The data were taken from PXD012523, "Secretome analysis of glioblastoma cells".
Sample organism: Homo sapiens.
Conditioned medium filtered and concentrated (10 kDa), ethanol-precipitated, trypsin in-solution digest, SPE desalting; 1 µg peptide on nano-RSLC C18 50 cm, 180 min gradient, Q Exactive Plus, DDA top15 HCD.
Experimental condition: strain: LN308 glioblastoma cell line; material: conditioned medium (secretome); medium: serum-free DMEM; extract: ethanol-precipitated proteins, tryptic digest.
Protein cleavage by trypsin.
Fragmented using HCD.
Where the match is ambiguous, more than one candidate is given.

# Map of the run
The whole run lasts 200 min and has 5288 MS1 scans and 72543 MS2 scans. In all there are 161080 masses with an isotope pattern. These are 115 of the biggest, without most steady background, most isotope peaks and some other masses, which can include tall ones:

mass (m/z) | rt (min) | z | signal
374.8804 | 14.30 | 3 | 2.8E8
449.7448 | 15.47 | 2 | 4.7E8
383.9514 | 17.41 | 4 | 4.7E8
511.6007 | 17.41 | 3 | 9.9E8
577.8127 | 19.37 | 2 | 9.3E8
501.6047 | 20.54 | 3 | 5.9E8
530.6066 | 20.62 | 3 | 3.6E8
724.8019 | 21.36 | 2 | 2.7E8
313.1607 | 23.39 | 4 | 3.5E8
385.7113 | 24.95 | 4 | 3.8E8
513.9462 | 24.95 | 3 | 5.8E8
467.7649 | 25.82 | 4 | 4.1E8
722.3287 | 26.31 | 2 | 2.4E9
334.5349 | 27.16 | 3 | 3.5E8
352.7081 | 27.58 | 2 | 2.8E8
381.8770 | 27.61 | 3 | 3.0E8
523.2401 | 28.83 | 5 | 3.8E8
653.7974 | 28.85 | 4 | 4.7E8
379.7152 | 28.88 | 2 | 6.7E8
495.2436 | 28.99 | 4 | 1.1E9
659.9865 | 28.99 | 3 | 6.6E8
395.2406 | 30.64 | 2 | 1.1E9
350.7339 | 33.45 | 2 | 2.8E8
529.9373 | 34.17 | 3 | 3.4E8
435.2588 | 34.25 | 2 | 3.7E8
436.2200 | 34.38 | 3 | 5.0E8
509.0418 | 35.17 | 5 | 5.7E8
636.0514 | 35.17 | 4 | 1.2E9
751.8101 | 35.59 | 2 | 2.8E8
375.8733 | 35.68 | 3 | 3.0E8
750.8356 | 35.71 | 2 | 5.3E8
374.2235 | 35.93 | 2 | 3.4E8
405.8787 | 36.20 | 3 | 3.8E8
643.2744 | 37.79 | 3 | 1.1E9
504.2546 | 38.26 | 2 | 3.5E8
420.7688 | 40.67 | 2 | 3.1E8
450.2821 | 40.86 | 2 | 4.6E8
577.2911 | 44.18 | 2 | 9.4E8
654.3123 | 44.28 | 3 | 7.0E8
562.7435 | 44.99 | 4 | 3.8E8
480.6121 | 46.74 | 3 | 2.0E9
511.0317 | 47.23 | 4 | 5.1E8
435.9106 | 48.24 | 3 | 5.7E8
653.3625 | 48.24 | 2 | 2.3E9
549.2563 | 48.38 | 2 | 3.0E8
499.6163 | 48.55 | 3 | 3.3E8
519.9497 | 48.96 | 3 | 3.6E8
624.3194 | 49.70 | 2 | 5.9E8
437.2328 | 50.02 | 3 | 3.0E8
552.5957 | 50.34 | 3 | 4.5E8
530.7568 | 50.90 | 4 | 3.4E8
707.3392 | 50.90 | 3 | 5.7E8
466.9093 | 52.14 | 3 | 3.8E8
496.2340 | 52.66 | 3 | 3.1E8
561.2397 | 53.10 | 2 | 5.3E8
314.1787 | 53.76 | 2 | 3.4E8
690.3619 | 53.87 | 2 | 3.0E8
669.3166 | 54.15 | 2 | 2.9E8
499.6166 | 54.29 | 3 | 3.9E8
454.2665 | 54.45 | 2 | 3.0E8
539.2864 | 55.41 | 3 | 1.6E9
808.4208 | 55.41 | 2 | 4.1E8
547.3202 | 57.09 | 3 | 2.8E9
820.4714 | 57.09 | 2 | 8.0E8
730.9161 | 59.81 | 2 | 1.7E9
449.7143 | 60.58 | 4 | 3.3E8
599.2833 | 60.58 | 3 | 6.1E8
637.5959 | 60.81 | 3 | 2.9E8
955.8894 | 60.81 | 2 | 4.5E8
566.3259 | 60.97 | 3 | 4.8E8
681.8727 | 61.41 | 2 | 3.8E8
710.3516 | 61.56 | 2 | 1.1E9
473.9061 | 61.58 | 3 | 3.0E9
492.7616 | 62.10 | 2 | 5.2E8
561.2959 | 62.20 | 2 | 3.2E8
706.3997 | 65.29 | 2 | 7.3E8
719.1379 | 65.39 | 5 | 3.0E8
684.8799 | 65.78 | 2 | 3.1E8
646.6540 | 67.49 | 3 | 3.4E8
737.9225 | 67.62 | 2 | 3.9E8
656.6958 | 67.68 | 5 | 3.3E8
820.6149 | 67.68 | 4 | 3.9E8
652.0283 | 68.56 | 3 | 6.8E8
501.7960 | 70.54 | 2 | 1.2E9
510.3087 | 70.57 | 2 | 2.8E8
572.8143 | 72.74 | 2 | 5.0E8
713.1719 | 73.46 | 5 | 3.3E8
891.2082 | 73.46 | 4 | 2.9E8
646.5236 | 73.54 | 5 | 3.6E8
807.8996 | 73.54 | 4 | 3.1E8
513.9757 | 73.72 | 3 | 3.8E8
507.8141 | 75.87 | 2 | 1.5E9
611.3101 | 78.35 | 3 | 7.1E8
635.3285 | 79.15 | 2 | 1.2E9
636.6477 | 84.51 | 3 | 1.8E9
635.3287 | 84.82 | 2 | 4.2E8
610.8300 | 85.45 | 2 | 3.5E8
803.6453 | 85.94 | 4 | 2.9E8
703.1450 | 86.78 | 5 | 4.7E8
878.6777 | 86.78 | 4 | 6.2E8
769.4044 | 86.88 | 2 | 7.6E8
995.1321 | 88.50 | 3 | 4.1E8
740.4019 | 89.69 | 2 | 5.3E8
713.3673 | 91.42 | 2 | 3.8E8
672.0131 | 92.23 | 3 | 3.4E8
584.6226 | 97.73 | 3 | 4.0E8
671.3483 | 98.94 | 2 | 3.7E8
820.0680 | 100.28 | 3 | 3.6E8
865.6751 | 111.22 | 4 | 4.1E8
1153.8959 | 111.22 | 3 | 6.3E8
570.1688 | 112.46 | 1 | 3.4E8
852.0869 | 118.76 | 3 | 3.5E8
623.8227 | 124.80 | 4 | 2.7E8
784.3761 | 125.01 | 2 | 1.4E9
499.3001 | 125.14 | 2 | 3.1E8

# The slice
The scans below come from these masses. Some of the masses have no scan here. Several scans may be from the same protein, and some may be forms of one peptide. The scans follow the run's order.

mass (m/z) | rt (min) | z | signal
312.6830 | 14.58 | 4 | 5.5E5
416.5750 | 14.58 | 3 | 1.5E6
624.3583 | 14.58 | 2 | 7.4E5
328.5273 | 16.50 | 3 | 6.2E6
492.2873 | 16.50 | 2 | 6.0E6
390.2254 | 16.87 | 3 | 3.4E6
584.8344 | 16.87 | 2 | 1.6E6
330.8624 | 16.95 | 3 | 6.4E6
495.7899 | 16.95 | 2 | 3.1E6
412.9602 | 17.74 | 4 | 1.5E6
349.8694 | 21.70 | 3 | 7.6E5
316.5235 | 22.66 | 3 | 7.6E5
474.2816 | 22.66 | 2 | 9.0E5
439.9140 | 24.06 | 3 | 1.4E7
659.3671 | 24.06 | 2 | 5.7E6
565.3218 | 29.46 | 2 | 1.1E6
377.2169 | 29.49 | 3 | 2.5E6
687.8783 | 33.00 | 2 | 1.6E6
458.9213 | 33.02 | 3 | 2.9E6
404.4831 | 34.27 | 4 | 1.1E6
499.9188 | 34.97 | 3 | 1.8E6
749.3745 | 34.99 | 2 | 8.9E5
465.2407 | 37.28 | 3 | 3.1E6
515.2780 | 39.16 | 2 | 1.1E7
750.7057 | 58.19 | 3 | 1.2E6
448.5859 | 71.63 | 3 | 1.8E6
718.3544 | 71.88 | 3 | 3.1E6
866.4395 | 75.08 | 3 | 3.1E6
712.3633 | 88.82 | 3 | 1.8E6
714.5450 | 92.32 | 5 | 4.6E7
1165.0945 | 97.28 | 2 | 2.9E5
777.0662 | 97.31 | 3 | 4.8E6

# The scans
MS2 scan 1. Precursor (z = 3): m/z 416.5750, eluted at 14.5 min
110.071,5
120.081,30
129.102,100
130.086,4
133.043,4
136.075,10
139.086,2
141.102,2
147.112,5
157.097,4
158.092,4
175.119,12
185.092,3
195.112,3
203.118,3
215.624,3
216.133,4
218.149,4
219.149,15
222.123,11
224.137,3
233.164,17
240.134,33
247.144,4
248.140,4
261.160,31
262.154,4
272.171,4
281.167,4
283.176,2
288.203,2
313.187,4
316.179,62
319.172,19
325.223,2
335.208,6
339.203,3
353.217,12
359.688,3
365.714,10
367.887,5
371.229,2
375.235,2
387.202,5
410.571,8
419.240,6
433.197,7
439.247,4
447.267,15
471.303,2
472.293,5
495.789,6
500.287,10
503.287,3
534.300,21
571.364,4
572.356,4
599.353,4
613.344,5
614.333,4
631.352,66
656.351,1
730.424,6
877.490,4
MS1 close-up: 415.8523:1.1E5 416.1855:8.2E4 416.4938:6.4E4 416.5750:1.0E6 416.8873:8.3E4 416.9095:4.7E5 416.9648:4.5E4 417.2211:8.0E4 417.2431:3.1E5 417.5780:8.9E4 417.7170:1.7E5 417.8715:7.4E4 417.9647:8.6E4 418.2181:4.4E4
Putative peptide: EKIFVPSKGSR 99%
Protein: Collagen alpha-1(XII) chain (COL12A1, Q99715)
Peak annotations:
m/z 631.35: y(6)
m/z 316.18: y(6)(2+)
m/z 240.13: b(2)-18
m/z 261.16: internal IF
m/z 120.08: immonium F
m/z 534.30: y(5)
m/z 319.17: y(3)
m/z 233.16: internal IF-28
m/z 219.15: internal FV-28
m/z 447.27: y(4)
m/z 175.12: y(1)
m/z 353.22: b(3)-18
m/z 365.71: y(7)(2+)
m/z 500.29: b(4)-18
m/z 410.57: precursor-18(3+)
m/z 730.42: y(7)
m/z 495.79: y(9)(2+)
m/z 613.34: y(6)-18
m/z 439.25: y(8)(2+)
m/z 599.35: b(5)-18
m/z 157.10: internal PS-28
m/z 262.15: y(2)
m/z 877.49: y(8)
m/z 158.09: y(1)-17
m/z 313.19: internal PSK
m/z 247.14: internal FV
m/z 216.13: internal SK
m/z 224.14: y(4)(2+)
m/z 185.09: internal PS
m/z 215.62: y(4)-17(2+)
m/z 371.23: b(3)

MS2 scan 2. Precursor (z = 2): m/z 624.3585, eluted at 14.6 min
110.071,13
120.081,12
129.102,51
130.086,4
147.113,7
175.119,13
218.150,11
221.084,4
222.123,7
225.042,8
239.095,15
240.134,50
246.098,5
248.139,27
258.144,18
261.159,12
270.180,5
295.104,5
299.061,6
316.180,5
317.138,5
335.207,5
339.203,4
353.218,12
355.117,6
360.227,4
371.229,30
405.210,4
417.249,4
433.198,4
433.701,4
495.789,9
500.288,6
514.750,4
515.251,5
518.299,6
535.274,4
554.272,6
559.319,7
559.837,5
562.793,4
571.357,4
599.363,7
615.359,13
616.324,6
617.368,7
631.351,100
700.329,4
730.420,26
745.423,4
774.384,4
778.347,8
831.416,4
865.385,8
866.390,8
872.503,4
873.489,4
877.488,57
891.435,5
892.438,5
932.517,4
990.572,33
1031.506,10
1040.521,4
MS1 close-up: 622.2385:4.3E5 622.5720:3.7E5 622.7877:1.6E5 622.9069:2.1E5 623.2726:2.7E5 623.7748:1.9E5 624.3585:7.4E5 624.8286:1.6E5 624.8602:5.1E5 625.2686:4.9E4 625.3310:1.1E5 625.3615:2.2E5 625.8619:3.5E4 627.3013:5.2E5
The same neutral mass as scan 1, in a different charge state and at about the same time. Shared peaks include that scan's b(3), y(1), y(6), y(6)(2+), y(7), y(8) and y(9)(2+).
Putative peptide: EKIFVPSKGSR 99%
Protein: Collagen alpha-1(XII) chain (COL12A1, Q99715)
Peak annotations:
m/z 631.35: y(6)
m/z 877.49: y(8)
m/z 240.13: b(2)-18
m/z 990.57: y(9)
m/z 371.23: b(3)
m/z 730.42: y(7)
m/z 258.14: b(2)
m/z 615.36: precursor-18(2+)
m/z 175.12: y(1)
m/z 261.16: internal IF
m/z 120.08: immonium F
m/z 353.22: b(3)-18
m/z 495.79: y(9)(2+)
m/z 617.37: b(5)
m/z 500.29: b(4)-18
m/z 518.30: b(4)
m/z 559.84: y(10)(2+)
m/z 316.18: y(6)(2+)
m/z 360.23: internal IFV

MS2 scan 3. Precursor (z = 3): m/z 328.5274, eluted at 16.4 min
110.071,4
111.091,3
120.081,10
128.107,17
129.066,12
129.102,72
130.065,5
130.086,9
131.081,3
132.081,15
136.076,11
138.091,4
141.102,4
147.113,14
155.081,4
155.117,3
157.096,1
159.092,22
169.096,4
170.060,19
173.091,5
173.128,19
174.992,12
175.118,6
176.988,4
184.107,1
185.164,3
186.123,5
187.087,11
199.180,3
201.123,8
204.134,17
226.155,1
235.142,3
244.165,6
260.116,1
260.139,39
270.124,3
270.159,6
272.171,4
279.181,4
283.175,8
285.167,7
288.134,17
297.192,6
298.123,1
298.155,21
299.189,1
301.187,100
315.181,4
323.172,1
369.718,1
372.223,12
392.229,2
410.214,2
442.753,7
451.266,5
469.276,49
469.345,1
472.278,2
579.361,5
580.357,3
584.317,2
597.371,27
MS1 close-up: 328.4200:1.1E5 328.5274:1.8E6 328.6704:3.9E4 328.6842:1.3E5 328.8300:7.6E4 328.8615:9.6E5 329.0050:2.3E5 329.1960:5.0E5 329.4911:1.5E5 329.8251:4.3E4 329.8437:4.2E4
Putative peptide: VTWKPAPGK 99%
Protein: Collagen alpha-1(XII) chain (COL12A1, Q99715)
Peak annotations:
m/z 301.19: y(3)
m/z 129.10: y(1)-18
m/z 469.28: y(5)
m/z 260.14: internal TW-28
m/z 597.37: y(6)
m/z 159.09: immonium W
m/z 173.13: a(2)
m/z 204.13: y(2)
m/z 288.13: internal TW
m/z 147.11: y(1)
m/z 372.22: y(4)
m/z 130.09: y(1)-17
m/z 283.18: y(3)-18
m/z 201.12: b(2)
m/z 442.75: y(8)(2+)
m/z 297.19: internal KPA
m/z 186.12: y(2)-18
m/z 315.18: internal WK
m/z 169.10: internal PA
m/z 155.08: internal PG
m/z 141.10: internal PA-28
m/z 270.12: internal TW-18
m/z 235.14: y(5)(2+)
m/z 392.23: y(7)(2+)
m/z 323.17: internal PAPG
m/z 226.16: internal KP
m/z 299.19: y(6)(2+)

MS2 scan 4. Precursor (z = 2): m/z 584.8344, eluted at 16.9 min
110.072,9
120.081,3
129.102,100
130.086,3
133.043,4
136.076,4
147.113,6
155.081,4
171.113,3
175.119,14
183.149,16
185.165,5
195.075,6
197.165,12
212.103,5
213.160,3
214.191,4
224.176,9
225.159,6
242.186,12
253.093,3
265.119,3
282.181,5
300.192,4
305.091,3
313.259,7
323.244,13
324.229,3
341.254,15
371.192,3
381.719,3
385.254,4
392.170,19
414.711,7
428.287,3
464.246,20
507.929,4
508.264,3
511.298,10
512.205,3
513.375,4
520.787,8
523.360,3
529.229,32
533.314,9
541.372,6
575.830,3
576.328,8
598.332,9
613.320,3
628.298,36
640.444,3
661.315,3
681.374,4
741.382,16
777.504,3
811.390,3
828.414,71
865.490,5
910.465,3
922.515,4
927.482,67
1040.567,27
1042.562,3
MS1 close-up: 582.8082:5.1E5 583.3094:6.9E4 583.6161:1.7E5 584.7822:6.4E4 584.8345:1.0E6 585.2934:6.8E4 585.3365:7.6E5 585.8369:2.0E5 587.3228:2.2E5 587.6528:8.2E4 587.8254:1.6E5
Putative peptide: KLVSIVHGC(cam)R 99%
Protein: Extended synaptotagmin-1 (ESYT1, Q9BSJ8)
Peak annotations:
m/z 828.41: y(7)
m/z 927.48: y(8)
m/z 628.30: y(5)
m/z 529.23: y(4)
m/z 1040.57: y(9)
m/z 464.25: y(8)(2+)
m/z 392.17: y(3)
m/z 741.38: y(6)
m/z 341.25: b(3)
m/z 175.12: y(1)
m/z 323.24: b(3)-18
m/z 242.19: b(2)
m/z 110.07: immonium H
m/z 224.18: b(2)-18
m/z 520.79: y(9)(2+)
m/z 414.71: y(7)(2+)
m/z 313.26: a(3)
m/z 225.16: b(2)-17
m/z 541.37: b(5)
m/z 282.18: internal LVS-18
m/z 185.17: internal LV-28
m/z 300.19: internal LVS
m/z 513.38: a(5)
m/z 214.19: a(2)
m/z 133.04: immonium C(cam)
m/z 428.29: b(4)
m/z 640.44: b(6)
m/z 811.39: y(7)-17
m/z 371.19: y(6)(2+)
m/z 777.50: b(7)
m/z 512.21: y(4)-17
m/z 523.36: b(5)-18
m/z 324.23: b(3)-17
m/z 575.83: precursor-18(2+)
m/z 213.16: internal LV

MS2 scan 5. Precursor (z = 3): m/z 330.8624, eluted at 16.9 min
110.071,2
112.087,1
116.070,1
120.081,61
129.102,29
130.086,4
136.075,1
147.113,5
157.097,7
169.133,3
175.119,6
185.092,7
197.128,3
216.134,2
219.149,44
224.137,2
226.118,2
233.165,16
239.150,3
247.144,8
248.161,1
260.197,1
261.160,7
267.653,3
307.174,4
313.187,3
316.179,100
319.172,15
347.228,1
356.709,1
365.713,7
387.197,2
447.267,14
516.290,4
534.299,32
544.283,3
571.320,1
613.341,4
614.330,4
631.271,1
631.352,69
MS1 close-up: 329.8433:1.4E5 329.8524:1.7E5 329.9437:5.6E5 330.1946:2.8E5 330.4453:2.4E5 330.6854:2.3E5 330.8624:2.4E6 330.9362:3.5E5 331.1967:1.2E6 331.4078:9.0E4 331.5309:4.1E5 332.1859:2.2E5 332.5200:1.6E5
Against scan 2, the neutral mass is about 257.14 Da lighter. The peaks in common include scan 2's y(1), y(6) and y(6)(2+). Shifted by that mass: that scan's b(4) to 261.16 (b(2) here).
Putative peptide: IFVPSKGSR 99%
Protein: Collagen alpha-1(XII) chain (COL12A1, Q99715)
Peak annotations:
m/z 316.18: y(6)(2+)
m/z 631.35: y(6)
m/z 120.08: immonium F
m/z 219.15: internal FV-28
m/z 534.30: y(5)
m/z 233.17: a(2)
m/z 319.17: y(3)
m/z 447.27: y(4)
m/z 247.14: internal FV
m/z 365.71: y(7)(2+)
m/z 157.10: internal PS-28
m/z 185.09: internal PS
m/z 261.16: b(2)
m/z 175.12: y(1)
m/z 613.34: y(6)-18
m/z 614.33: y(6)-17
m/z 516.29: y(5)-18
m/z 307.17: y(6)-18(2+)
m/z 313.19: internal PSK
m/z 267.65: y(5)(2+)
m/z 169.13: internal VP-28
m/z 197.13: internal VP
m/z 216.13: internal SK
m/z 224.14: y(4)(2+)
m/z 112.09: immonium R-17

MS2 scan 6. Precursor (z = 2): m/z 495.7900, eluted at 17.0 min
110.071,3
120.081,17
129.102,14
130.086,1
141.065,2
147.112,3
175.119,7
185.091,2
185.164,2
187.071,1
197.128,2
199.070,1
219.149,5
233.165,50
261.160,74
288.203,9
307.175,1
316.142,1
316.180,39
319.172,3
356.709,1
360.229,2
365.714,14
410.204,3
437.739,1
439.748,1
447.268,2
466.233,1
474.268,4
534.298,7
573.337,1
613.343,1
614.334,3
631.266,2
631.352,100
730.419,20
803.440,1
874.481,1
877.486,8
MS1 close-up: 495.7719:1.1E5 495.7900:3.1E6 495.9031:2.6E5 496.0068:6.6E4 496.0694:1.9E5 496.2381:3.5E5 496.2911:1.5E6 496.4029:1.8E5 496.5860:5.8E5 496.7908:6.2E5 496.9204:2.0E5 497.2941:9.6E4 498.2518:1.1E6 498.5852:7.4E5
Same neutral mass as scan 5, at another charge and at about the same time. Shared peaks include that scan's b(2), y(1), y(3), y(4), y(5), y(6), y(6)(2+) and y(7)(2+).
Putative peptide: IFVPSKGSR 99%
Protein: Collagen alpha-1(XII) chain (COL12A1, Q99715)
Peak annotations:
m/z 631.35: y(6)
m/z 261.16: b(2)
m/z 233.17: a(2)
m/z 316.18: y(6)(2+)
m/z 730.42: y(7)
m/z 120.08: immonium F
m/z 365.71: y(7)(2+)
m/z 877.49: y(8)
m/z 534.30: y(5)
m/z 175.12: y(1)
m/z 319.17: y(3)
m/z 360.23: b(3)
m/z 447.27: y(4)
m/z 185.09: internal PS
m/z 197.13: internal VP
m/z 356.71: b(7)-17(2+)
m/z 613.34: y(6)-18
m/z 307.18: y(6)-18(2+)

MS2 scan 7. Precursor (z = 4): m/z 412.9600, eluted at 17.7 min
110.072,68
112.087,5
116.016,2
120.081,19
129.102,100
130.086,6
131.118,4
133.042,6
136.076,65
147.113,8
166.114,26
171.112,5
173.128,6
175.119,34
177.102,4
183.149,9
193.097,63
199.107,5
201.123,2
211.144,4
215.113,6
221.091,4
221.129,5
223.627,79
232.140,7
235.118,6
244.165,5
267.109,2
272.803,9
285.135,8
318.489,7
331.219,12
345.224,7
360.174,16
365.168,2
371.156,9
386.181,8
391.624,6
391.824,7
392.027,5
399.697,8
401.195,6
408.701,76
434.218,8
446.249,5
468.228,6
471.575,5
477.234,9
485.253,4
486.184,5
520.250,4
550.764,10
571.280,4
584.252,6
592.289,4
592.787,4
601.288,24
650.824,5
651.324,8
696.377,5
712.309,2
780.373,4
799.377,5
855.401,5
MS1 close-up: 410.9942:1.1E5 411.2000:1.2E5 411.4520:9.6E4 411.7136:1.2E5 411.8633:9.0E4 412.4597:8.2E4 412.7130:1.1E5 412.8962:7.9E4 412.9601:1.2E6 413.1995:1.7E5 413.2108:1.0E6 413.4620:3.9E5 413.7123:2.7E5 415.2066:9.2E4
Putative peptide: GYKVTFHPTGDDRR 99%
Protein: Collagen alpha-1(XII) chain (COL12A1, Q99715)
Peak annotations:
m/z 223.63: y(3)(2+)
m/z 408.70: y(7)(2+)
m/z 110.07: immonium H
m/z 136.08: immonium Y
m/z 193.10: a(2)
m/z 175.12: y(1)
m/z 166.11: y(2)(2+)
m/z 601.29: y(10)(2+)
m/z 120.08: immonium F
m/z 360.17: y(6)(2+)
m/z 331.22: y(2)
m/z 550.76: y(9)(2+)
m/z 371.16: internal PTGD
m/z 477.23: y(8)(2+)
m/z 272.80: y(7)(3+)
m/z 285.14: internal FH
m/z 434.22: y(11)(3+)
m/z 399.70: y(7)-18(2+)
m/z 651.32: y(11)(2+) isotope
m/z 386.18: internal TFH
m/z 318.49: y(8)(3+)
m/z 235.12: internal HP
m/z 173.13: internal VT-28
m/z 215.11: y(3)-17(2+)
m/z 468.23: y(8)-18(2+)
m/z 401.20: y(10)(3+)
m/z 486.18: internal PTGDD
m/z 650.82: y(11)(2+)
m/z 171.11: internal PT-28
m/z 696.38: b(6)
m/z 112.09: immonium R-17
m/z 199.11: internal PT
m/z 446.25: y(3)
m/z 485.25: internal VTFH
m/z 592.79: y(10)-18(2+) isotope
m/z 592.29: y(10)-18(2+)
m/z 221.09: b(2)
m/z 201.12: internal VT

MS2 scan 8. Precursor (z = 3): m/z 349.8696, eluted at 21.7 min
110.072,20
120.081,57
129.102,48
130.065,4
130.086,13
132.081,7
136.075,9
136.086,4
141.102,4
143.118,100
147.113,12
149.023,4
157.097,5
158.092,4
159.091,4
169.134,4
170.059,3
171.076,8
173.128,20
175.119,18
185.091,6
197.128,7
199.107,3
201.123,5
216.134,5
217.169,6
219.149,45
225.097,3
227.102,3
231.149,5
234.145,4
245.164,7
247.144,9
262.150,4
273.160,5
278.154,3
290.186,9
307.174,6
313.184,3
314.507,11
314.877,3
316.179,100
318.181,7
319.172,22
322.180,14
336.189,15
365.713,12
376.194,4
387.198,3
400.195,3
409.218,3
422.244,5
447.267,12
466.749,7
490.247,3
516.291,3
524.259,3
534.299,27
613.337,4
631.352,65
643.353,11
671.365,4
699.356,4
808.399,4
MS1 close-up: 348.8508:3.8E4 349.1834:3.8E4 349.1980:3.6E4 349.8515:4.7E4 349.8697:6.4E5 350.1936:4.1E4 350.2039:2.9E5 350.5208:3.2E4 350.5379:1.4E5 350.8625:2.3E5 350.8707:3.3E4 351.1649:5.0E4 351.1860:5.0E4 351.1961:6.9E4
Compared with scan 6, this peptide measures about 57.02 Da heavier. Recurring here: scan 6's y(1), y(3), y(4), y(5), y(6), y(6)(2+) and y(7)(2+). Shifted by that mass: that scan's b(2) to 318.18.
Putative peptide: (cam)-IFVPSKGSR 70%
Protein: Collagen alpha-1(XII) chain (COL12A1, Q99715), if the peptide is right
Peak annotations:
m/z 316.18: y(6)(2+)
m/z 143.12: a(1)
m/z 631.35: y(6)
m/z 120.08: immonium F
m/z 219.15: internal FV-28
m/z 534.30: y(5)
m/z 319.17: y(3)
m/z 175.12: y(1)
m/z 365.71: y(7)(2+)
m/z 447.27: y(4)
m/z 290.19: a(2)
m/z 247.14: internal FV
m/z 318.18: b(2)
m/z 197.13: internal VP
m/z 185.09: internal PS
m/z 307.17: y(6)-18(2+)
m/z 216.13: internal SK
m/z 157.10: internal PS-28
m/z 613.34: y(6)-18
m/z 169.13: internal VP-28
m/z 158.09: y(1)-17
m/z 262.15: y(2)
m/z 516.29: y(5)-18

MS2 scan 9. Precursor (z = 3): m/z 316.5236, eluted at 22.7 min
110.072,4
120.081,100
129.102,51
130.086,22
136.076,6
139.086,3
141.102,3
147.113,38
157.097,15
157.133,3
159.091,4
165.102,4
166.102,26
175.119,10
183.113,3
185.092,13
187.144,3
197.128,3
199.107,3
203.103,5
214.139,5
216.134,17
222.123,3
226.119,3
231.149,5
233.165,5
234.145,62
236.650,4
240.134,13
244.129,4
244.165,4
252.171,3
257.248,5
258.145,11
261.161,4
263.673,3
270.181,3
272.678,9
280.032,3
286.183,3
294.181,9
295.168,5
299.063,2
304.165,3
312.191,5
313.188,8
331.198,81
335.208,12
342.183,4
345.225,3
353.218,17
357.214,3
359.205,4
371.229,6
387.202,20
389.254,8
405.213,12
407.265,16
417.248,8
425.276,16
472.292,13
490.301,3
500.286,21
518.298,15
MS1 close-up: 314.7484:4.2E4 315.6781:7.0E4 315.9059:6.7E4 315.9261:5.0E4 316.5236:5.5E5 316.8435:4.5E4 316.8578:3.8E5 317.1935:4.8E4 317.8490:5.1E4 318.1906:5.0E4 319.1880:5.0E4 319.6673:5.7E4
Relative to scan 2, this peptide measures about 300.15 Da lighter. The peaks in common include that scan's b(2), b(3) and b(4). Moved by the same mass, divided by the ion's charge: scan 2's y(6) to 331.20 (y(3) here), y(6)(2+) to 166.10 (y(3)(2+) here).
Putative peptide: EKIFVPSK 99%
Protein: Collagen alpha-1(XII) chain (COL12A1, Q99715)
Peak annotations:
m/z 120.08: immonium F
m/z 331.20: y(3)
m/z 234.15: y(2)
m/z 129.10: y(1)-18
m/z 147.11: y(1)
m/z 166.10: y(3)(2+)
m/z 130.09: y(1)-17
m/z 500.29: b(4)-18
m/z 216.13: y(2)-18
m/z 353.22: b(3)-18
m/z 518.30: b(4)
m/z 157.10: y(3)-18(2+)
m/z 240.13: b(2)-18
m/z 185.09: internal PS
m/z 258.15: b(2)
m/z 313.19: y(3)-18
m/z 389.25: internal KIF
m/z 371.23: b(3)
m/z 233.17: internal IF-28
m/z 261.16: internal IF
m/z 197.13: internal VP
m/z 490.30: a(4)

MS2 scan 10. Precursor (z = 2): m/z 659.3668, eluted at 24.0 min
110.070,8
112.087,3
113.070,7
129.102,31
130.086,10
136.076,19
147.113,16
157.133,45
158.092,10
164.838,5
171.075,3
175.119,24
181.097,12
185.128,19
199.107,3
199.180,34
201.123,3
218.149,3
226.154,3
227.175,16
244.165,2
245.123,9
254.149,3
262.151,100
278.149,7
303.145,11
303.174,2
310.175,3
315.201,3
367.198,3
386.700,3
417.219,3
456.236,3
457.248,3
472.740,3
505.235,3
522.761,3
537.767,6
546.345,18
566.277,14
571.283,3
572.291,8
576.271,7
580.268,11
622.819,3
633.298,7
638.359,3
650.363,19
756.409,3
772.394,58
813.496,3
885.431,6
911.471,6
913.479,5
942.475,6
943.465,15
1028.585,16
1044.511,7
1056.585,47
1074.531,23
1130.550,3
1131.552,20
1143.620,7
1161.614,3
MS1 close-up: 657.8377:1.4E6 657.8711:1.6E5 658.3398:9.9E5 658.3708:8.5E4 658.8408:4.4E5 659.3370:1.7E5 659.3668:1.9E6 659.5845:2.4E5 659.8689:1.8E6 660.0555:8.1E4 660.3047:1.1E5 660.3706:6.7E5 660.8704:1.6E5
Putative peptide: IIYRPVAGGESR 99%
Protein: Collagen alpha-1(XII) chain (COL12A1, Q99715)
Peak annotations:
m/z 262.15: y(2)
m/z 772.39: y(8)
m/z 1056.59: b(10)
m/z 199.18: a(2)
m/z 175.12: y(1)
m/z 1074.53: y(10)-17
m/z 136.08: immonium Y
m/z 650.36: precursor-18(2+)
m/z 546.35: b(4)
m/z 227.18: b(2)
m/z 1028.59: a(10)
m/z 158.09: y(1)-17
m/z 245.12: y(2)-17
m/z 576.27: y(6)
m/z 1143.62: b(11)
m/z 911.47: y(9)-17
m/z 537.77: y(10)-17(2+)
m/z 112.09: immonium R-17
m/z 386.70: y(8)(2+)
m/z 505.24: y(5)
m/z 456.24: y(9)-17(2+)
m/z 813.50: b(7)

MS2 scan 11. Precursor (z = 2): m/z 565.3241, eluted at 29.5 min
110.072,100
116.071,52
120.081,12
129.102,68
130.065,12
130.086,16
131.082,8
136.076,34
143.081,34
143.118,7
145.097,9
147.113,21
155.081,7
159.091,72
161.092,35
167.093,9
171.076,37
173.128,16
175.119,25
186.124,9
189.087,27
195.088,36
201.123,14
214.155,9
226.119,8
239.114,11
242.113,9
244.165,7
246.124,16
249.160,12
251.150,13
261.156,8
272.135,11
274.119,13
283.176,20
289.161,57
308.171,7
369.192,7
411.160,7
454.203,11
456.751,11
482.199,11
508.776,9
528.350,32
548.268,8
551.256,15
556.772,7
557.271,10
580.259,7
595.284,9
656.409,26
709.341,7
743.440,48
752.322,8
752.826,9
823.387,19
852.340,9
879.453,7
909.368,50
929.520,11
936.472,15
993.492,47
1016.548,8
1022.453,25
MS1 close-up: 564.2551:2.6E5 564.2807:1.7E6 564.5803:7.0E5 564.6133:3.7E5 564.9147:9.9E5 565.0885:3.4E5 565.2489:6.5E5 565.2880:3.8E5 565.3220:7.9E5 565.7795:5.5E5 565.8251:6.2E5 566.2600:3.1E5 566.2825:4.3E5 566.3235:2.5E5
Putative peptide: LSWSGAPGKVK 99%
Protein: Collagen alpha-1(XII) chain (COL12A1, Q99715)
Peak annotations:
m/z 159.09: immonium W
m/z 129.10: y(1)-18
m/z 743.44: y(8)
m/z 528.35: y(5)
m/z 656.41: y(7)
m/z 147.11: y(1)
m/z 283.18: internal PGK
m/z 173.13: a(2)
m/z 130.09: y(1)-17
m/z 201.12: b(2)
m/z 929.52: y(9)
m/z 456.75: y(9)-17(2+)
m/z 508.78: y(10)(2+)
m/z 1016.55: y(10)
m/z 226.12: internal GAP
m/z 369.19: b(3)-18

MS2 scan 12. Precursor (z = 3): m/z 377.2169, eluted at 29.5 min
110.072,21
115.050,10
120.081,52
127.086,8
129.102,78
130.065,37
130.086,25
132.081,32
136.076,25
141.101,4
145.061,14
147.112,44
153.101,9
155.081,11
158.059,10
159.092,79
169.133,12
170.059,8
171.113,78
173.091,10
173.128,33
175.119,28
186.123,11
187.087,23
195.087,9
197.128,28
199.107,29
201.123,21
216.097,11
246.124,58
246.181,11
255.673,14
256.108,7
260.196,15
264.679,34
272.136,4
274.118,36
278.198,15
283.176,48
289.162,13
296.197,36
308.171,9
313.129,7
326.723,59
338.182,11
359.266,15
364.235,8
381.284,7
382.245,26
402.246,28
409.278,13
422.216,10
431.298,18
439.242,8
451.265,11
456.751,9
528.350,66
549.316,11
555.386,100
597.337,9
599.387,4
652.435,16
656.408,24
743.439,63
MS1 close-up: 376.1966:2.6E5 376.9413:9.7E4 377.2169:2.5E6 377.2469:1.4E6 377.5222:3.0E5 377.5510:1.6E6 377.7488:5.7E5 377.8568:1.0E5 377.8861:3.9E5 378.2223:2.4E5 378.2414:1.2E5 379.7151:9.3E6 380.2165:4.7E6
Same neutral mass as scan 11, at another charge and at about the same time. The peaks in common include scan 11's b(2), y(1), y(5), y(7) and y(8).
Putative peptide: LSWSGAPGKVK 99%
Protein: Collagen alpha-1(XII) chain (COL12A1, Q99715)
Peak annotations:
m/z 159.09: immonium W
m/z 129.10: y(1)-18
m/z 528.35: y(5)
m/z 743.44: y(8)
m/z 283.18: internal PGK
m/z 147.11: y(1)
m/z 264.68: y(5)(2+)
m/z 173.13: a(2)
m/z 382.25: internal PGKV
m/z 130.09: y(1)-17
m/z 656.41: y(7)
m/z 201.12: b(2)
m/z 431.30: y(4)
m/z 246.18: y(2)
m/z 216.10: internal SGA
m/z 456.75: y(9)-17(2+)
m/z 599.39: y(6)

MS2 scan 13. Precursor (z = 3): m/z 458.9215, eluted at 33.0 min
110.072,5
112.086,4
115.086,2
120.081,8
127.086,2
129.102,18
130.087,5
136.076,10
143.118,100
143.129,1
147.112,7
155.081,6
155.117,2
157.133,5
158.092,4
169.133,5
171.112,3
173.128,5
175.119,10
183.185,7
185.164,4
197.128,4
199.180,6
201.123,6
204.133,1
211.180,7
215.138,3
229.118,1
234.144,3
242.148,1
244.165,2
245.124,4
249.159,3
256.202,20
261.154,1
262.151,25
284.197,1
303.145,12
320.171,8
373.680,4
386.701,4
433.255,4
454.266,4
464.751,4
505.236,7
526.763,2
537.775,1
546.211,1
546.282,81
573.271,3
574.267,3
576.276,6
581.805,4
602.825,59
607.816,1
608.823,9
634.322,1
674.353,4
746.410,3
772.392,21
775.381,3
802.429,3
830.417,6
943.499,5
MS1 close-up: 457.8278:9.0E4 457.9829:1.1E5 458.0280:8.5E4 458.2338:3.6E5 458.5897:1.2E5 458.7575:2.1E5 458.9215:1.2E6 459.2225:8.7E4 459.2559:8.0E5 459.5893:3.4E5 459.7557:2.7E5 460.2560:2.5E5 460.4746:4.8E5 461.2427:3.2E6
Against scan 10, this peptide measures about 57.02 Da heavier. Shared peaks include scan 10's y(1), y(2), y(5), y(6), y(8) and y(8)(2+). Shifted by that mass: scan 10's b(2) to 284.20.
Putative peptide: (cam)-IIYRPVAGGESR 85%
Protein: Collagen alpha-1(XII) chain (COL12A1, Q99715)
Peak annotations:
m/z 143.12: a(1)
m/z 546.28: y(10)(2+)
m/z 602.83: y(11)(2+)
m/z 262.15: y(2)
m/z 772.39: y(8)
m/z 256.20: a(2)
m/z 175.12: y(1)
m/z 136.08: immonium Y
m/z 320.17: internal YR
m/z 505.24: y(5)
m/z 576.28: y(6)
m/z 169.13: internal PV-28
m/z 464.75: y(9)(2+)
m/z 158.09: y(1)-17
m/z 112.09: immonium R-17
m/z 433.26: internal IYR
m/z 386.70: y(8)(2+)
m/z 197.13: internal PV
m/z 245.12: y(2)-17
m/z 171.11: b(1)
m/z 537.78: y(10)-17(2+)
m/z 284.20: b(2)

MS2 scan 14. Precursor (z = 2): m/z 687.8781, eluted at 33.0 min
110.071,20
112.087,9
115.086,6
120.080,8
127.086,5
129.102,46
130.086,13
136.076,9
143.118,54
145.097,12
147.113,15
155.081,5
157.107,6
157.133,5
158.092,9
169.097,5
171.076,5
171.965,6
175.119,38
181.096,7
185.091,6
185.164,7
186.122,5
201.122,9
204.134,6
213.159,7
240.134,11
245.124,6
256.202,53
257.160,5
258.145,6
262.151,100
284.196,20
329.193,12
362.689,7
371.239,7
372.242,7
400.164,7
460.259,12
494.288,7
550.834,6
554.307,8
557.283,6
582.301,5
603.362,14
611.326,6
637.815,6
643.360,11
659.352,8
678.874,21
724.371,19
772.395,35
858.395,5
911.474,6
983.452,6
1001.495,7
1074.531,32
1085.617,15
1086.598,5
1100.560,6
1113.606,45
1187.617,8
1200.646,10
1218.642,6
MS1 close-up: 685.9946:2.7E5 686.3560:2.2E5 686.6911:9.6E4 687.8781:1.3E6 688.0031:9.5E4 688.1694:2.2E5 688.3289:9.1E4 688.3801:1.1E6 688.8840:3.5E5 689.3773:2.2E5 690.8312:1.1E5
Putative peptide: (cam)-IIYRPVAGGESR 35%
Protein: Collagen alpha-1(XII) chain (COL12A1, Q99715), if the peptide is right
Peak annotations:
m/z 262.15: y(2)
m/z 143.12: a(1)
m/z 256.20: a(2)
m/z 1113.61: b(10)
m/z 175.12: y(1)
m/z 772.40: y(8)
m/z 1074.53: y(10)-17
m/z 678.87: precursor-18(2+)
m/z 284.20: b(2)
m/z 1085.62: a(10)
m/z 603.36: b(4)
m/z 1200.65: b(11)
m/z 136.08: immonium Y
m/z 112.09: immonium R-17
m/z 158.09: y(1)-17
m/z 1187.62: y(11)-17
m/z 911.47: y(9)-17
m/z 157.11: y(1)-18
m/z 245.12: y(2)-17

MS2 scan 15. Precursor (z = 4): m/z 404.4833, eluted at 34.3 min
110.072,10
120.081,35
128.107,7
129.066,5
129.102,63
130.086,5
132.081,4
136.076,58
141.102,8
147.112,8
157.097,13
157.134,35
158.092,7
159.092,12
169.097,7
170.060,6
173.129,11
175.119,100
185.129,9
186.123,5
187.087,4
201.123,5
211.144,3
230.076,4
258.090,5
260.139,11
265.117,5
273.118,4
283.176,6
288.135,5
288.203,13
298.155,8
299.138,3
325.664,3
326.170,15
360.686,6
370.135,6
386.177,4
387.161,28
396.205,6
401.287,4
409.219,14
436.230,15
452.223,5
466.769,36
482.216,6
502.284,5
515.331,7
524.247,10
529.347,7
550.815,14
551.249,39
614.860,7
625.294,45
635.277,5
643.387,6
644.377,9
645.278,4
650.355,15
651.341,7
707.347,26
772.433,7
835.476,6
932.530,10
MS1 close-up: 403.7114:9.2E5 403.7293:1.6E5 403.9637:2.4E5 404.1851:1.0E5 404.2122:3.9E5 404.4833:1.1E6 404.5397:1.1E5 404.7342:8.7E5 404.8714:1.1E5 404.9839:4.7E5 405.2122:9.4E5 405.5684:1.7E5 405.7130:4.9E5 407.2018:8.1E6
Relative to scan 3, the neutral mass is about 631.34 Da heavier. The peaks in common include that scan's b(2). Shifted by that mass, divided by the ion's charge: that scan's y(2) to 835.48 (y(7) here), y(3) to 932.53 (y(8) here), y(5)(2+) to 550.82 (y(10)(2+) here), y(6)(2+) to 614.86 (y(11)(2+) here).
Putative peptide: VTWKPAPGKVVNYR 99%
Protein: Collagen alpha-1(XII) chain (COL12A1, Q99715)
Peak annotations:
m/z 175.12: y(1)
m/z 136.08: immonium Y
m/z 466.77: y(8)(2+)
m/z 650.36: y(5)
m/z 550.82: y(10)(2+)
m/z 159.09: immonium W
m/z 173.13: a(2)
m/z 932.53: y(8)
m/z 614.86: y(11)(2+)
m/z 158.09: y(1)-17
m/z 283.18: internal PGK
m/z 835.48: y(7)
m/z 502.28: y(9)(2+)
m/z 452.22: y(3)
m/z 201.12: b(2)

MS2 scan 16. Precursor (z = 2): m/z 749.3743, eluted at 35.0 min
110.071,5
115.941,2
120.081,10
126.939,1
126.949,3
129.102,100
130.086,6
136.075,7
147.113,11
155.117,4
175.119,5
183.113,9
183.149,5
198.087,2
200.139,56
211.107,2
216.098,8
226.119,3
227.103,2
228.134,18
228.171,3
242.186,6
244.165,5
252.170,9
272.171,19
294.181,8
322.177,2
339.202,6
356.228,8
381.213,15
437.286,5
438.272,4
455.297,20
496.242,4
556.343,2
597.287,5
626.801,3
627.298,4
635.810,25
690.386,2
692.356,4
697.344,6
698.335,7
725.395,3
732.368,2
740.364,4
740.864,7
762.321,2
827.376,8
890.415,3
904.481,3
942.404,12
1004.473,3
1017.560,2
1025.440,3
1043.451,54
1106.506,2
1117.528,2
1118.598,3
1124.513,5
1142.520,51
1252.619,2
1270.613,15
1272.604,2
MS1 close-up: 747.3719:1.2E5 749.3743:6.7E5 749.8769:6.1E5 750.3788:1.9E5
Putative peptide: NLKVTDETTDSFK 99%
Protein: Collagen alpha-1(XII) chain (COL12A1, Q99715)
Peak annotations:
m/z 129.10: y(1)-18
m/z 200.14: a(2)
m/z 1043.45: y(9)
m/z 1142.52: y(10)
m/z 635.81: y(11)(2+)
m/z 455.30: b(4)
m/z 228.13: b(2)
m/z 1270.61: y(11)
m/z 381.21: y(3)
m/z 942.40: y(8)
m/z 147.11: y(1)
m/z 120.08: immonium F
m/z 356.23: b(3)
m/z 827.38: y(7)
m/z 294.18: y(2)
m/z 698.34: y(6)
m/z 740.86: precursor-17(2+)
m/z 339.20: b(3)-17
m/z 130.09: y(1)-17
m/z 242.19: internal LK
m/z 1124.51: y(10)-18
m/z 597.29: y(5)
m/z 437.29: b(4)-18
m/z 692.36: y(12)(2+)
m/z 438.27: b(4)-17
m/z 496.24: y(4)
m/z 740.36: precursor-18(2+)
m/z 627.30: y(11)-17(2+)
m/z 1025.44: y(9)-18
m/z 626.80: y(11)-18(2+)
m/z 228.17: internal KV
m/z 211.11: b(2)-17
m/z 1117.53: b(10)
m/z 556.34: b(5)

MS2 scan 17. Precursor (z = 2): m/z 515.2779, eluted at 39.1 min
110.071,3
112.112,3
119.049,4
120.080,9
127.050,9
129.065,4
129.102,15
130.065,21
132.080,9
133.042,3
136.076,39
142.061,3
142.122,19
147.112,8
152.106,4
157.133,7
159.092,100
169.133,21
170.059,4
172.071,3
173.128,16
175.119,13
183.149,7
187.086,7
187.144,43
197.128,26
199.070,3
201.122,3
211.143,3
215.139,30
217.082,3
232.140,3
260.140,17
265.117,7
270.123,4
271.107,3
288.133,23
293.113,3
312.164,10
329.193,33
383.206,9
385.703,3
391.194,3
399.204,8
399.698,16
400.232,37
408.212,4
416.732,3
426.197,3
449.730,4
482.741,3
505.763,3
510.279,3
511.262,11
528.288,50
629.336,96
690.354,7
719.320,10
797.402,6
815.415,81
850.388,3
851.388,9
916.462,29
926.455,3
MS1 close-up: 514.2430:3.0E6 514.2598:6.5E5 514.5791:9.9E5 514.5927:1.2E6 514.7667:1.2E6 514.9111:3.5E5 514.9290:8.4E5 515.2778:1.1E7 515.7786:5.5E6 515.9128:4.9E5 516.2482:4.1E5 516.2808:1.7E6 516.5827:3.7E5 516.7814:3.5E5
Putative peptide: ITWTQAPGR 99%
Protein: Collagen alpha-1(XII) chain (COL12A1, Q99715)
Peak annotations:
m/z 159.09: immonium W
m/z 629.34: y(6)
m/z 815.42: y(7)
m/z 528.29: y(5)
m/z 187.14: a(2)
m/z 400.23: y(4)
m/z 329.19: y(3)
m/z 215.14: b(2)
m/z 916.46: y(8)
m/z 197.13: b(2)-18
m/z 288.13: internal TW
m/z 260.14: internal TW-28
m/z 399.70: y(7)-17(2+)
m/z 175.12: y(1)
m/z 511.26: y(5)-17
m/z 312.16: y(3)-17
m/z 383.21: b(3)-18
m/z 399.20: y(7)-18(2+)
m/z 797.40: y(7)-18
m/z 408.21: y(7)(2+)
m/z 270.12: internal TW-18
m/z 449.73: y(8)-18(2+)
m/z 232.14: y(2)

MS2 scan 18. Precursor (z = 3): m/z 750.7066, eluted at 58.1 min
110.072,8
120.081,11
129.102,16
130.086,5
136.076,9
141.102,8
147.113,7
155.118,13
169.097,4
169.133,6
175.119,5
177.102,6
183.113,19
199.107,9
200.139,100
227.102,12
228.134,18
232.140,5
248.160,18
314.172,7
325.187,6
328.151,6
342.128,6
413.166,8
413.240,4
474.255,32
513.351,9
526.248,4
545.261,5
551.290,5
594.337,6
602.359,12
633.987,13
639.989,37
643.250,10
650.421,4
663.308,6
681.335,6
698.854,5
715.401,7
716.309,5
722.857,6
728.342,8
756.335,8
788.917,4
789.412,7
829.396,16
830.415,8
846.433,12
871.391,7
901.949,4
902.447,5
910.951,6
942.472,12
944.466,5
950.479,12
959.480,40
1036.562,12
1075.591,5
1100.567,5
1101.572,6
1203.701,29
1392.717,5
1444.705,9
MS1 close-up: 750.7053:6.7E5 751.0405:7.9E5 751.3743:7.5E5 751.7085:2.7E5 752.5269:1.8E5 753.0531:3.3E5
Putative peptide: NLPEDAIH(cam)TMIENLQPETK 20%; or NLPEDAIHTM(cam)IENLQPETK 10%
Localization is not certain.
Protein: Collagen alpha-1(XII) chain (COL12A1, Q99715), if the peptide is right
Peak annotations, taking the likeliest candidate:
m/z 200.14: a(2)
m/z 474.26: y(4)
m/z 228.13: b(2)
m/z 248.16: y(2)
m/z 129.10: y(1)-18
m/z 413.17: internal PEDA
m/z 110.07: immonium H
m/z 715.40: y(6)
m/z 147.11: y(1)
m/z 342.13: internal PED
m/z 325.19: b(3)
m/z 328.15: internal PET
m/z 130.09: y(1)-17
m/z 526.25: internal PEDAI

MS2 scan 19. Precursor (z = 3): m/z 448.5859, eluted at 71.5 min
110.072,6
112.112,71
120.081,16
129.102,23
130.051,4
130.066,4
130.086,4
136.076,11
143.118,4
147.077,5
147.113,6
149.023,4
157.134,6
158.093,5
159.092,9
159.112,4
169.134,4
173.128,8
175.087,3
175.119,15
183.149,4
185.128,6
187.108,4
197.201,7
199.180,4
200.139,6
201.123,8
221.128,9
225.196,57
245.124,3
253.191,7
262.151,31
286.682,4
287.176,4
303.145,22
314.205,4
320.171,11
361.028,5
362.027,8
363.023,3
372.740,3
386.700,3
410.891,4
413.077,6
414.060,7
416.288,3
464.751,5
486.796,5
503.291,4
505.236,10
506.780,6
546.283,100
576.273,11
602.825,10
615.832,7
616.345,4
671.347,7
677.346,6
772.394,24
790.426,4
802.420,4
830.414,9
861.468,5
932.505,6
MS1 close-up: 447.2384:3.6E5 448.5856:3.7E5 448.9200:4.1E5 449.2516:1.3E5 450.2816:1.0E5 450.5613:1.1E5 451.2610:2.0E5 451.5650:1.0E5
Against scan 10, this peptide measures about 26.02 Da heavier. Shared peaks include that scan's y(1), y(2), y(5), y(6), y(8) and y(8)(2+). Moved by the same mass: that scan's b(2) to 253.19.
Putative peptide: (+26)-IIYRPVAGGESR 85%
Protein: Collagen alpha-1(XII) chain (COL12A1, Q99715)
Peak annotations:
m/z 546.28: y(10)(2+)
m/z 112.11: a(1)
m/z 225.20: a(2)
m/z 262.15: y(2)
m/z 772.39: y(8)
m/z 175.12: y(1)
m/z 136.08: immonium Y
m/z 320.17: internal YR
m/z 576.27: y(6)
m/z 505.24: y(5)
m/z 602.83: y(11)(2+)
m/z 253.19: b(2)
m/z 464.75: y(9)(2+)
m/z 158.09: y(1)-17
m/z 286.68: b(4)(2+)
m/z 386.70: y(8)(2+)
m/z 245.12: y(2)-17

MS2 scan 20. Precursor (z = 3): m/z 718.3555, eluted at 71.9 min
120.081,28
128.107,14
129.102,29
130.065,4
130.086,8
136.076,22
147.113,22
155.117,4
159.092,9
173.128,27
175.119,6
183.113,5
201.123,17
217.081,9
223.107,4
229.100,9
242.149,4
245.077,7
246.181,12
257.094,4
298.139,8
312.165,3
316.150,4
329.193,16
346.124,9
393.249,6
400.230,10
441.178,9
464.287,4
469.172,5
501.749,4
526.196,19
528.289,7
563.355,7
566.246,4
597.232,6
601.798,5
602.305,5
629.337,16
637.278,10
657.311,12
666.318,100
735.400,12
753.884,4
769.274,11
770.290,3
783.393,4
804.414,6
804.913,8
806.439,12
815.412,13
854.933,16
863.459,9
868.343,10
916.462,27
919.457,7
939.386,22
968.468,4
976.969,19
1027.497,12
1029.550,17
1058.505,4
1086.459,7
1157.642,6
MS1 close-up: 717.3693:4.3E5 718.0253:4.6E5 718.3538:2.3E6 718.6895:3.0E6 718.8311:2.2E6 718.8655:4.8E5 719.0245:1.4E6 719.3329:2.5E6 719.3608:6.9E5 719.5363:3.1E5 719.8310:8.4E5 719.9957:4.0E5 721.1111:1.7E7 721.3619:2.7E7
Compared with scan 17, the neutral mass is about 1123.50 Da heavier. Shared peaks include scan 17's y(1), y(3), y(4), y(5), y(6), y(7) and y(8).
Putative peptide: VTDETTDSFKITWTQAPGR 99%
Protein: Collagen alpha-1(XII) chain (COL12A1, Q99715)
Peak annotations:
m/z 120.08: immonium F
m/z 916.46: y(8)
m/z 173.13: a(2)
m/z 976.97: y(17)(2+)
m/z 201.12: b(2)
m/z 1029.55: y(9)
m/z 629.34: y(6)
m/z 854.93: y(15)(2+)
m/z 329.19: y(3)
m/z 815.41: y(7)
m/z 1027.50: y(18)(2+)
m/z 400.23: y(4)
m/z 159.09: immonium W
m/z 346.12: internal TDE
m/z 298.14: b(3)-18
m/z 804.91: y(14)(2+) isotope
m/z 919.46: y(16)(2+)
m/z 528.29: y(5)
m/z 1157.64: y(10)
m/z 175.12: y(1)
m/z 804.41: y(14)(2+)
m/z 183.11: b(2)-18
m/z 316.15: b(3)
m/z 753.88: y(13)(2+)
m/z 312.17: y(3)-17

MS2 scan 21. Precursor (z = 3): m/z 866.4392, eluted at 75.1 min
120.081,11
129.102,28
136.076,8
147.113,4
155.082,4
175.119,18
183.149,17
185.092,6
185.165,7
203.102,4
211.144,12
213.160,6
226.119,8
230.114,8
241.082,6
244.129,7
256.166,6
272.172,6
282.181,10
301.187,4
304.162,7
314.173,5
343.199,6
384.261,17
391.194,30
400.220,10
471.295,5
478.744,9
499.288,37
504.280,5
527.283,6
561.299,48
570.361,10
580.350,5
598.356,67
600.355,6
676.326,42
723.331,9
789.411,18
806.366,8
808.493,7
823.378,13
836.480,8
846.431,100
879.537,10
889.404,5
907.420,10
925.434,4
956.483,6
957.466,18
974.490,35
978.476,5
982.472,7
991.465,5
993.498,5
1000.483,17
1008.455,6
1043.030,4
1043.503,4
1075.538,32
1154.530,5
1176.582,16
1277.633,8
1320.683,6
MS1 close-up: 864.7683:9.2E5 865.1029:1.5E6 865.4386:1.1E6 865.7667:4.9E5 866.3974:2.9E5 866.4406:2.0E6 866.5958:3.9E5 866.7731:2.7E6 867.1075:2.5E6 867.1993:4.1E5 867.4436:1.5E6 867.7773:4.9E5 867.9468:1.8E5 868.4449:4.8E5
Putative peptide: VDKGVVPLAGTD(-h2o)GETTTQGLDGLSER 65%; or VDKGVVPLAGT(-h2o)DGETTTQGLDGLSER 10%; or VDKGVVPLAGTDGE(-h2o)TTTQGLDGLSER 10%
Localization is not certain.
Protein: Fructose-bisphosphate aldolase C (ALDOC, P09972)
Peak annotations, taking the likeliest candidate:
m/z 846.43: y(8)
m/z 598.36: b(6)
m/z 561.30: y(5)
m/z 676.33: y(6)
m/z 499.29: b(5)
m/z 974.49: y(9)
m/z 1075.54: y(10)
m/z 391.19: y(3)
m/z 957.47: y(9)-17
m/z 789.41: y(7)
m/z 175.12: y(1)
m/z 1000.48: y(20)(2+)
m/z 384.26: internal KGVV
m/z 183.15: internal PL-28
m/z 1176.58: y(11)
m/z 211.14: internal PL
m/z 282.18: internal PLA
m/z 570.36: a(6)
m/z 879.54: b(9)
m/z 400.22: b(4)
m/z 478.74: y(9)-18(2+)
m/z 1277.63: y(12)
m/z 230.11: internal TQ
m/z 304.16: y(2)
m/z 244.13: y(4)-17(2+)
m/z 808.49: b(8)
m/z 256.17: internal GVV
m/z 343.20: b(3)
m/z 185.09: internal TT-18
m/z 1320.68: b(14)
m/z 956.48: y(9)-18
m/z 471.30: a(5)
m/z 580.35: b(6)-18
m/z 504.28: y(4)
m/z 203.10: internal TT

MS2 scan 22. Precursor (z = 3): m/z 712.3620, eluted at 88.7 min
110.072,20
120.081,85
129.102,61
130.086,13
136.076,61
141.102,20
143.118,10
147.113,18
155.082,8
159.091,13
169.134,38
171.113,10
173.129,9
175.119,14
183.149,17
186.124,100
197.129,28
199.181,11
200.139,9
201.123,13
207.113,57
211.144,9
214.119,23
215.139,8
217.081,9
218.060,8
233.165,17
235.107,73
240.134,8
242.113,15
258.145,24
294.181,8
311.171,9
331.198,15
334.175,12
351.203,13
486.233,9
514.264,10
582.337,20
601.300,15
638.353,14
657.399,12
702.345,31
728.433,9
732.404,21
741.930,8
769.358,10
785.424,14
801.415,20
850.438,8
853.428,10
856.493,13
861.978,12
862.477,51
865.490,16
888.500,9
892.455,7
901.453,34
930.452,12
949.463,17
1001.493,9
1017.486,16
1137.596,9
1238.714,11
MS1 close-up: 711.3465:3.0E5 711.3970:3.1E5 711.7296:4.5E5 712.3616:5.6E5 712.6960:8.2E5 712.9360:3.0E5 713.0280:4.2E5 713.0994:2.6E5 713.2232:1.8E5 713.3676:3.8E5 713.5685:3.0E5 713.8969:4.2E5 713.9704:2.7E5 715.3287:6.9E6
Putative peptide: AYVPPKDLSFSEVTSYGFK 99%
Protein: Collagen alpha-1(XII) chain (COL12A1, Q99715)
Peak annotations:
m/z 120.08: immonium F
m/z 235.11: b(2)
m/z 129.10: y(1)-18
m/z 136.08: immonium Y
m/z 207.11: a(2)
m/z 901.45: y(16)(2+)
m/z 702.35: y(6)
m/z 801.42: y(7)
m/z 147.11: y(1)
m/z 1017.49: y(9)
m/z 601.30: y(5)
m/z 638.35: internal PPKDLS
m/z 351.20: y(3)
m/z 130.09: y(1)-17
m/z 930.45: y(8)
m/z 334.18: b(3)
m/z 514.26: y(4)
m/z 294.18: y(2)
m/z 892.46: y(16)-18(2+)

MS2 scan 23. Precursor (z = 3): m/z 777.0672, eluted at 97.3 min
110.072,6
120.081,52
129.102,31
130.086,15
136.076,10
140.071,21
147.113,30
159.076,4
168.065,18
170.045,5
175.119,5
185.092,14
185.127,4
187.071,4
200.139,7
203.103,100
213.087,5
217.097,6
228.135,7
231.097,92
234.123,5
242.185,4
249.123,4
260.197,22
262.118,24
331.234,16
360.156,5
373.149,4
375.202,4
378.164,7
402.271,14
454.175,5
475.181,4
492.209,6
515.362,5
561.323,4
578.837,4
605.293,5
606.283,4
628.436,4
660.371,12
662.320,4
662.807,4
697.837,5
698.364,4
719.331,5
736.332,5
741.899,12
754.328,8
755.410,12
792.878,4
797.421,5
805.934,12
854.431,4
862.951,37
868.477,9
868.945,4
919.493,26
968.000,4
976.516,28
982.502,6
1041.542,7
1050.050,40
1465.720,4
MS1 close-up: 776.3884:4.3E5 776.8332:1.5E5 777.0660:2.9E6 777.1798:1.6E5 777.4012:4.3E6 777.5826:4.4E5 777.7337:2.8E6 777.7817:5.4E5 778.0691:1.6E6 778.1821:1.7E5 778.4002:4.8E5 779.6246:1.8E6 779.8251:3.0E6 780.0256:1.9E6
Putative peptide: TEFNLNQYYQRDELLAAIK 99%
Protein: Collagen alpha-1(XII) chain (COL12A1, Q99715)
Peak annotations:
m/z 203.10: a(2)
m/z 231.10: b(2)
m/z 120.08: immonium F
m/z 1050.05: y(17)(2+)
m/z 862.95: y(14)(2+)
m/z 129.10: y(1)-18
m/z 147.11: y(1)
m/z 976.52: y(16)(2+)
m/z 919.49: y(15)(2+)
m/z 262.12: internal FN
m/z 260.20: y(2)
m/z 331.23: y(3)
m/z 130.09: y(1)-17
m/z 402.27: y(4)
m/z 805.93: y(13)(2+)
m/z 741.90: y(12)(2+)
m/z 660.37: y(11)(2+)
m/z 136.08: immonium Y
m/z 378.16: b(3)
m/z 1041.54: y(17)-17(2+)
m/z 200.14: internal NL-28
m/z 228.14: internal NL
m/z 492.21: b(4)
m/z 797.42: y(13)-17(2+)
m/z 360.16: b(3)-18
m/z 213.09: b(2)-18
m/z 605.29: b(5)
m/z 719.33: b(6)
m/z 234.12: internal FN-28
m/z 854.43: y(14)-17(2+)
m/z 475.18: b(4)-17
m/z 968.00: y(16)-17(2+)
m/z 185.13: internal LA
m/z 375.20: internal FNL
m/z 628.44: y(6)
m/z 578.84: y(10)(2+)
m/z 242.19: y(2)-18

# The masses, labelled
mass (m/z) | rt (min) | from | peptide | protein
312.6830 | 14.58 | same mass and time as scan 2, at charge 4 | EKIFVPSKGSR | COL12A1
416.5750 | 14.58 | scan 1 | EKIFVPSKGSR | COL12A1
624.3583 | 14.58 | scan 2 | EKIFVPSKGSR | COL12A1
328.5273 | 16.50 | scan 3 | VTWKPAPGK | COL12A1
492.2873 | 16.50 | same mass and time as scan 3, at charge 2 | VTWKPAPGK | COL12A1
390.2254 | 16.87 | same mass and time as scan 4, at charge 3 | KLVSIVHGC(cam)R | ESYT1
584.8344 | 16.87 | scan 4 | KLVSIVHGC(cam)R | ESYT1
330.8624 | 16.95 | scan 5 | IFVPSKGSR | COL12A1
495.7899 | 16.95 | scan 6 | IFVPSKGSR | COL12A1
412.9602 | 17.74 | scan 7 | GYKVTFHPTGDDRR | COL12A1
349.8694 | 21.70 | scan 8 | (cam)-IFVPSKGSR (uncertain) | COL12A1, if the peptide is right
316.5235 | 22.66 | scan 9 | EKIFVPSK | COL12A1
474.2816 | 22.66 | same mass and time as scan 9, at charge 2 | EKIFVPSK | COL12A1
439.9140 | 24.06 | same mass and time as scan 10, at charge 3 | IIYRPVAGGESR | COL12A1
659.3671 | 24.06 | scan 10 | IIYRPVAGGESR | COL12A1
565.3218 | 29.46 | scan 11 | LSWSGAPGKVK | COL12A1
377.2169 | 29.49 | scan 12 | LSWSGAPGKVK | COL12A1
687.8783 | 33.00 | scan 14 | (cam)-IIYRPVAGGESR (only a guess) | COL12A1, if the peptide is right
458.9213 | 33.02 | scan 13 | (cam)-IIYRPVAGGESR | COL12A1
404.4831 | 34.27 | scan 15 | VTWKPAPGKVVNYR | COL12A1
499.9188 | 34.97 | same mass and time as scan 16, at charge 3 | NLKVTDETTDSFK | COL12A1
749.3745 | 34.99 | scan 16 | NLKVTDETTDSFK | COL12A1
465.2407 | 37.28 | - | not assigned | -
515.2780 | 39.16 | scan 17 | ITWTQAPGR | COL12A1
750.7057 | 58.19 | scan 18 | NLPEDAIH(cam)TMIENLQPETK (only a guess) | COL12A1, if the peptide is right
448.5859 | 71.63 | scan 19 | (+26)-IIYRPVAGGESR | COL12A1
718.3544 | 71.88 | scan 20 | VTDETTDSFKITWTQAPGR | COL12A1
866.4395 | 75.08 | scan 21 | VDKGVVPLAGTD(-h2o)GETTTQGLDGLSER (site uncertain) | ALDOC
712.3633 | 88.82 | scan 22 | AYVPPKDLSFSEVTSYGFK | COL12A1
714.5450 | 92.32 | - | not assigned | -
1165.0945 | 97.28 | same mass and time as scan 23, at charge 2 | TEFNLNQYYQRDELLAAIK | COL12A1
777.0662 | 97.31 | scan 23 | TEFNLNQYYQRDELLAAIK | COL12A1

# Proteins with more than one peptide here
- Scans 1, 2, 3, 5, 6, 7, 9, 10, 11, 12, 13, 15, 16, 17, 19, 20, 22 and 23: 13 peptides of Collagen alpha-1(XII) chain (COL12A1, Q99715). These scans cover residues 190-208, 528-538, 631-649, 728-749, 755-766, 832-842, 1014-1027 and 1116-1129 of its 3063 residues. Scans 8, 14 and 18 may belong here too.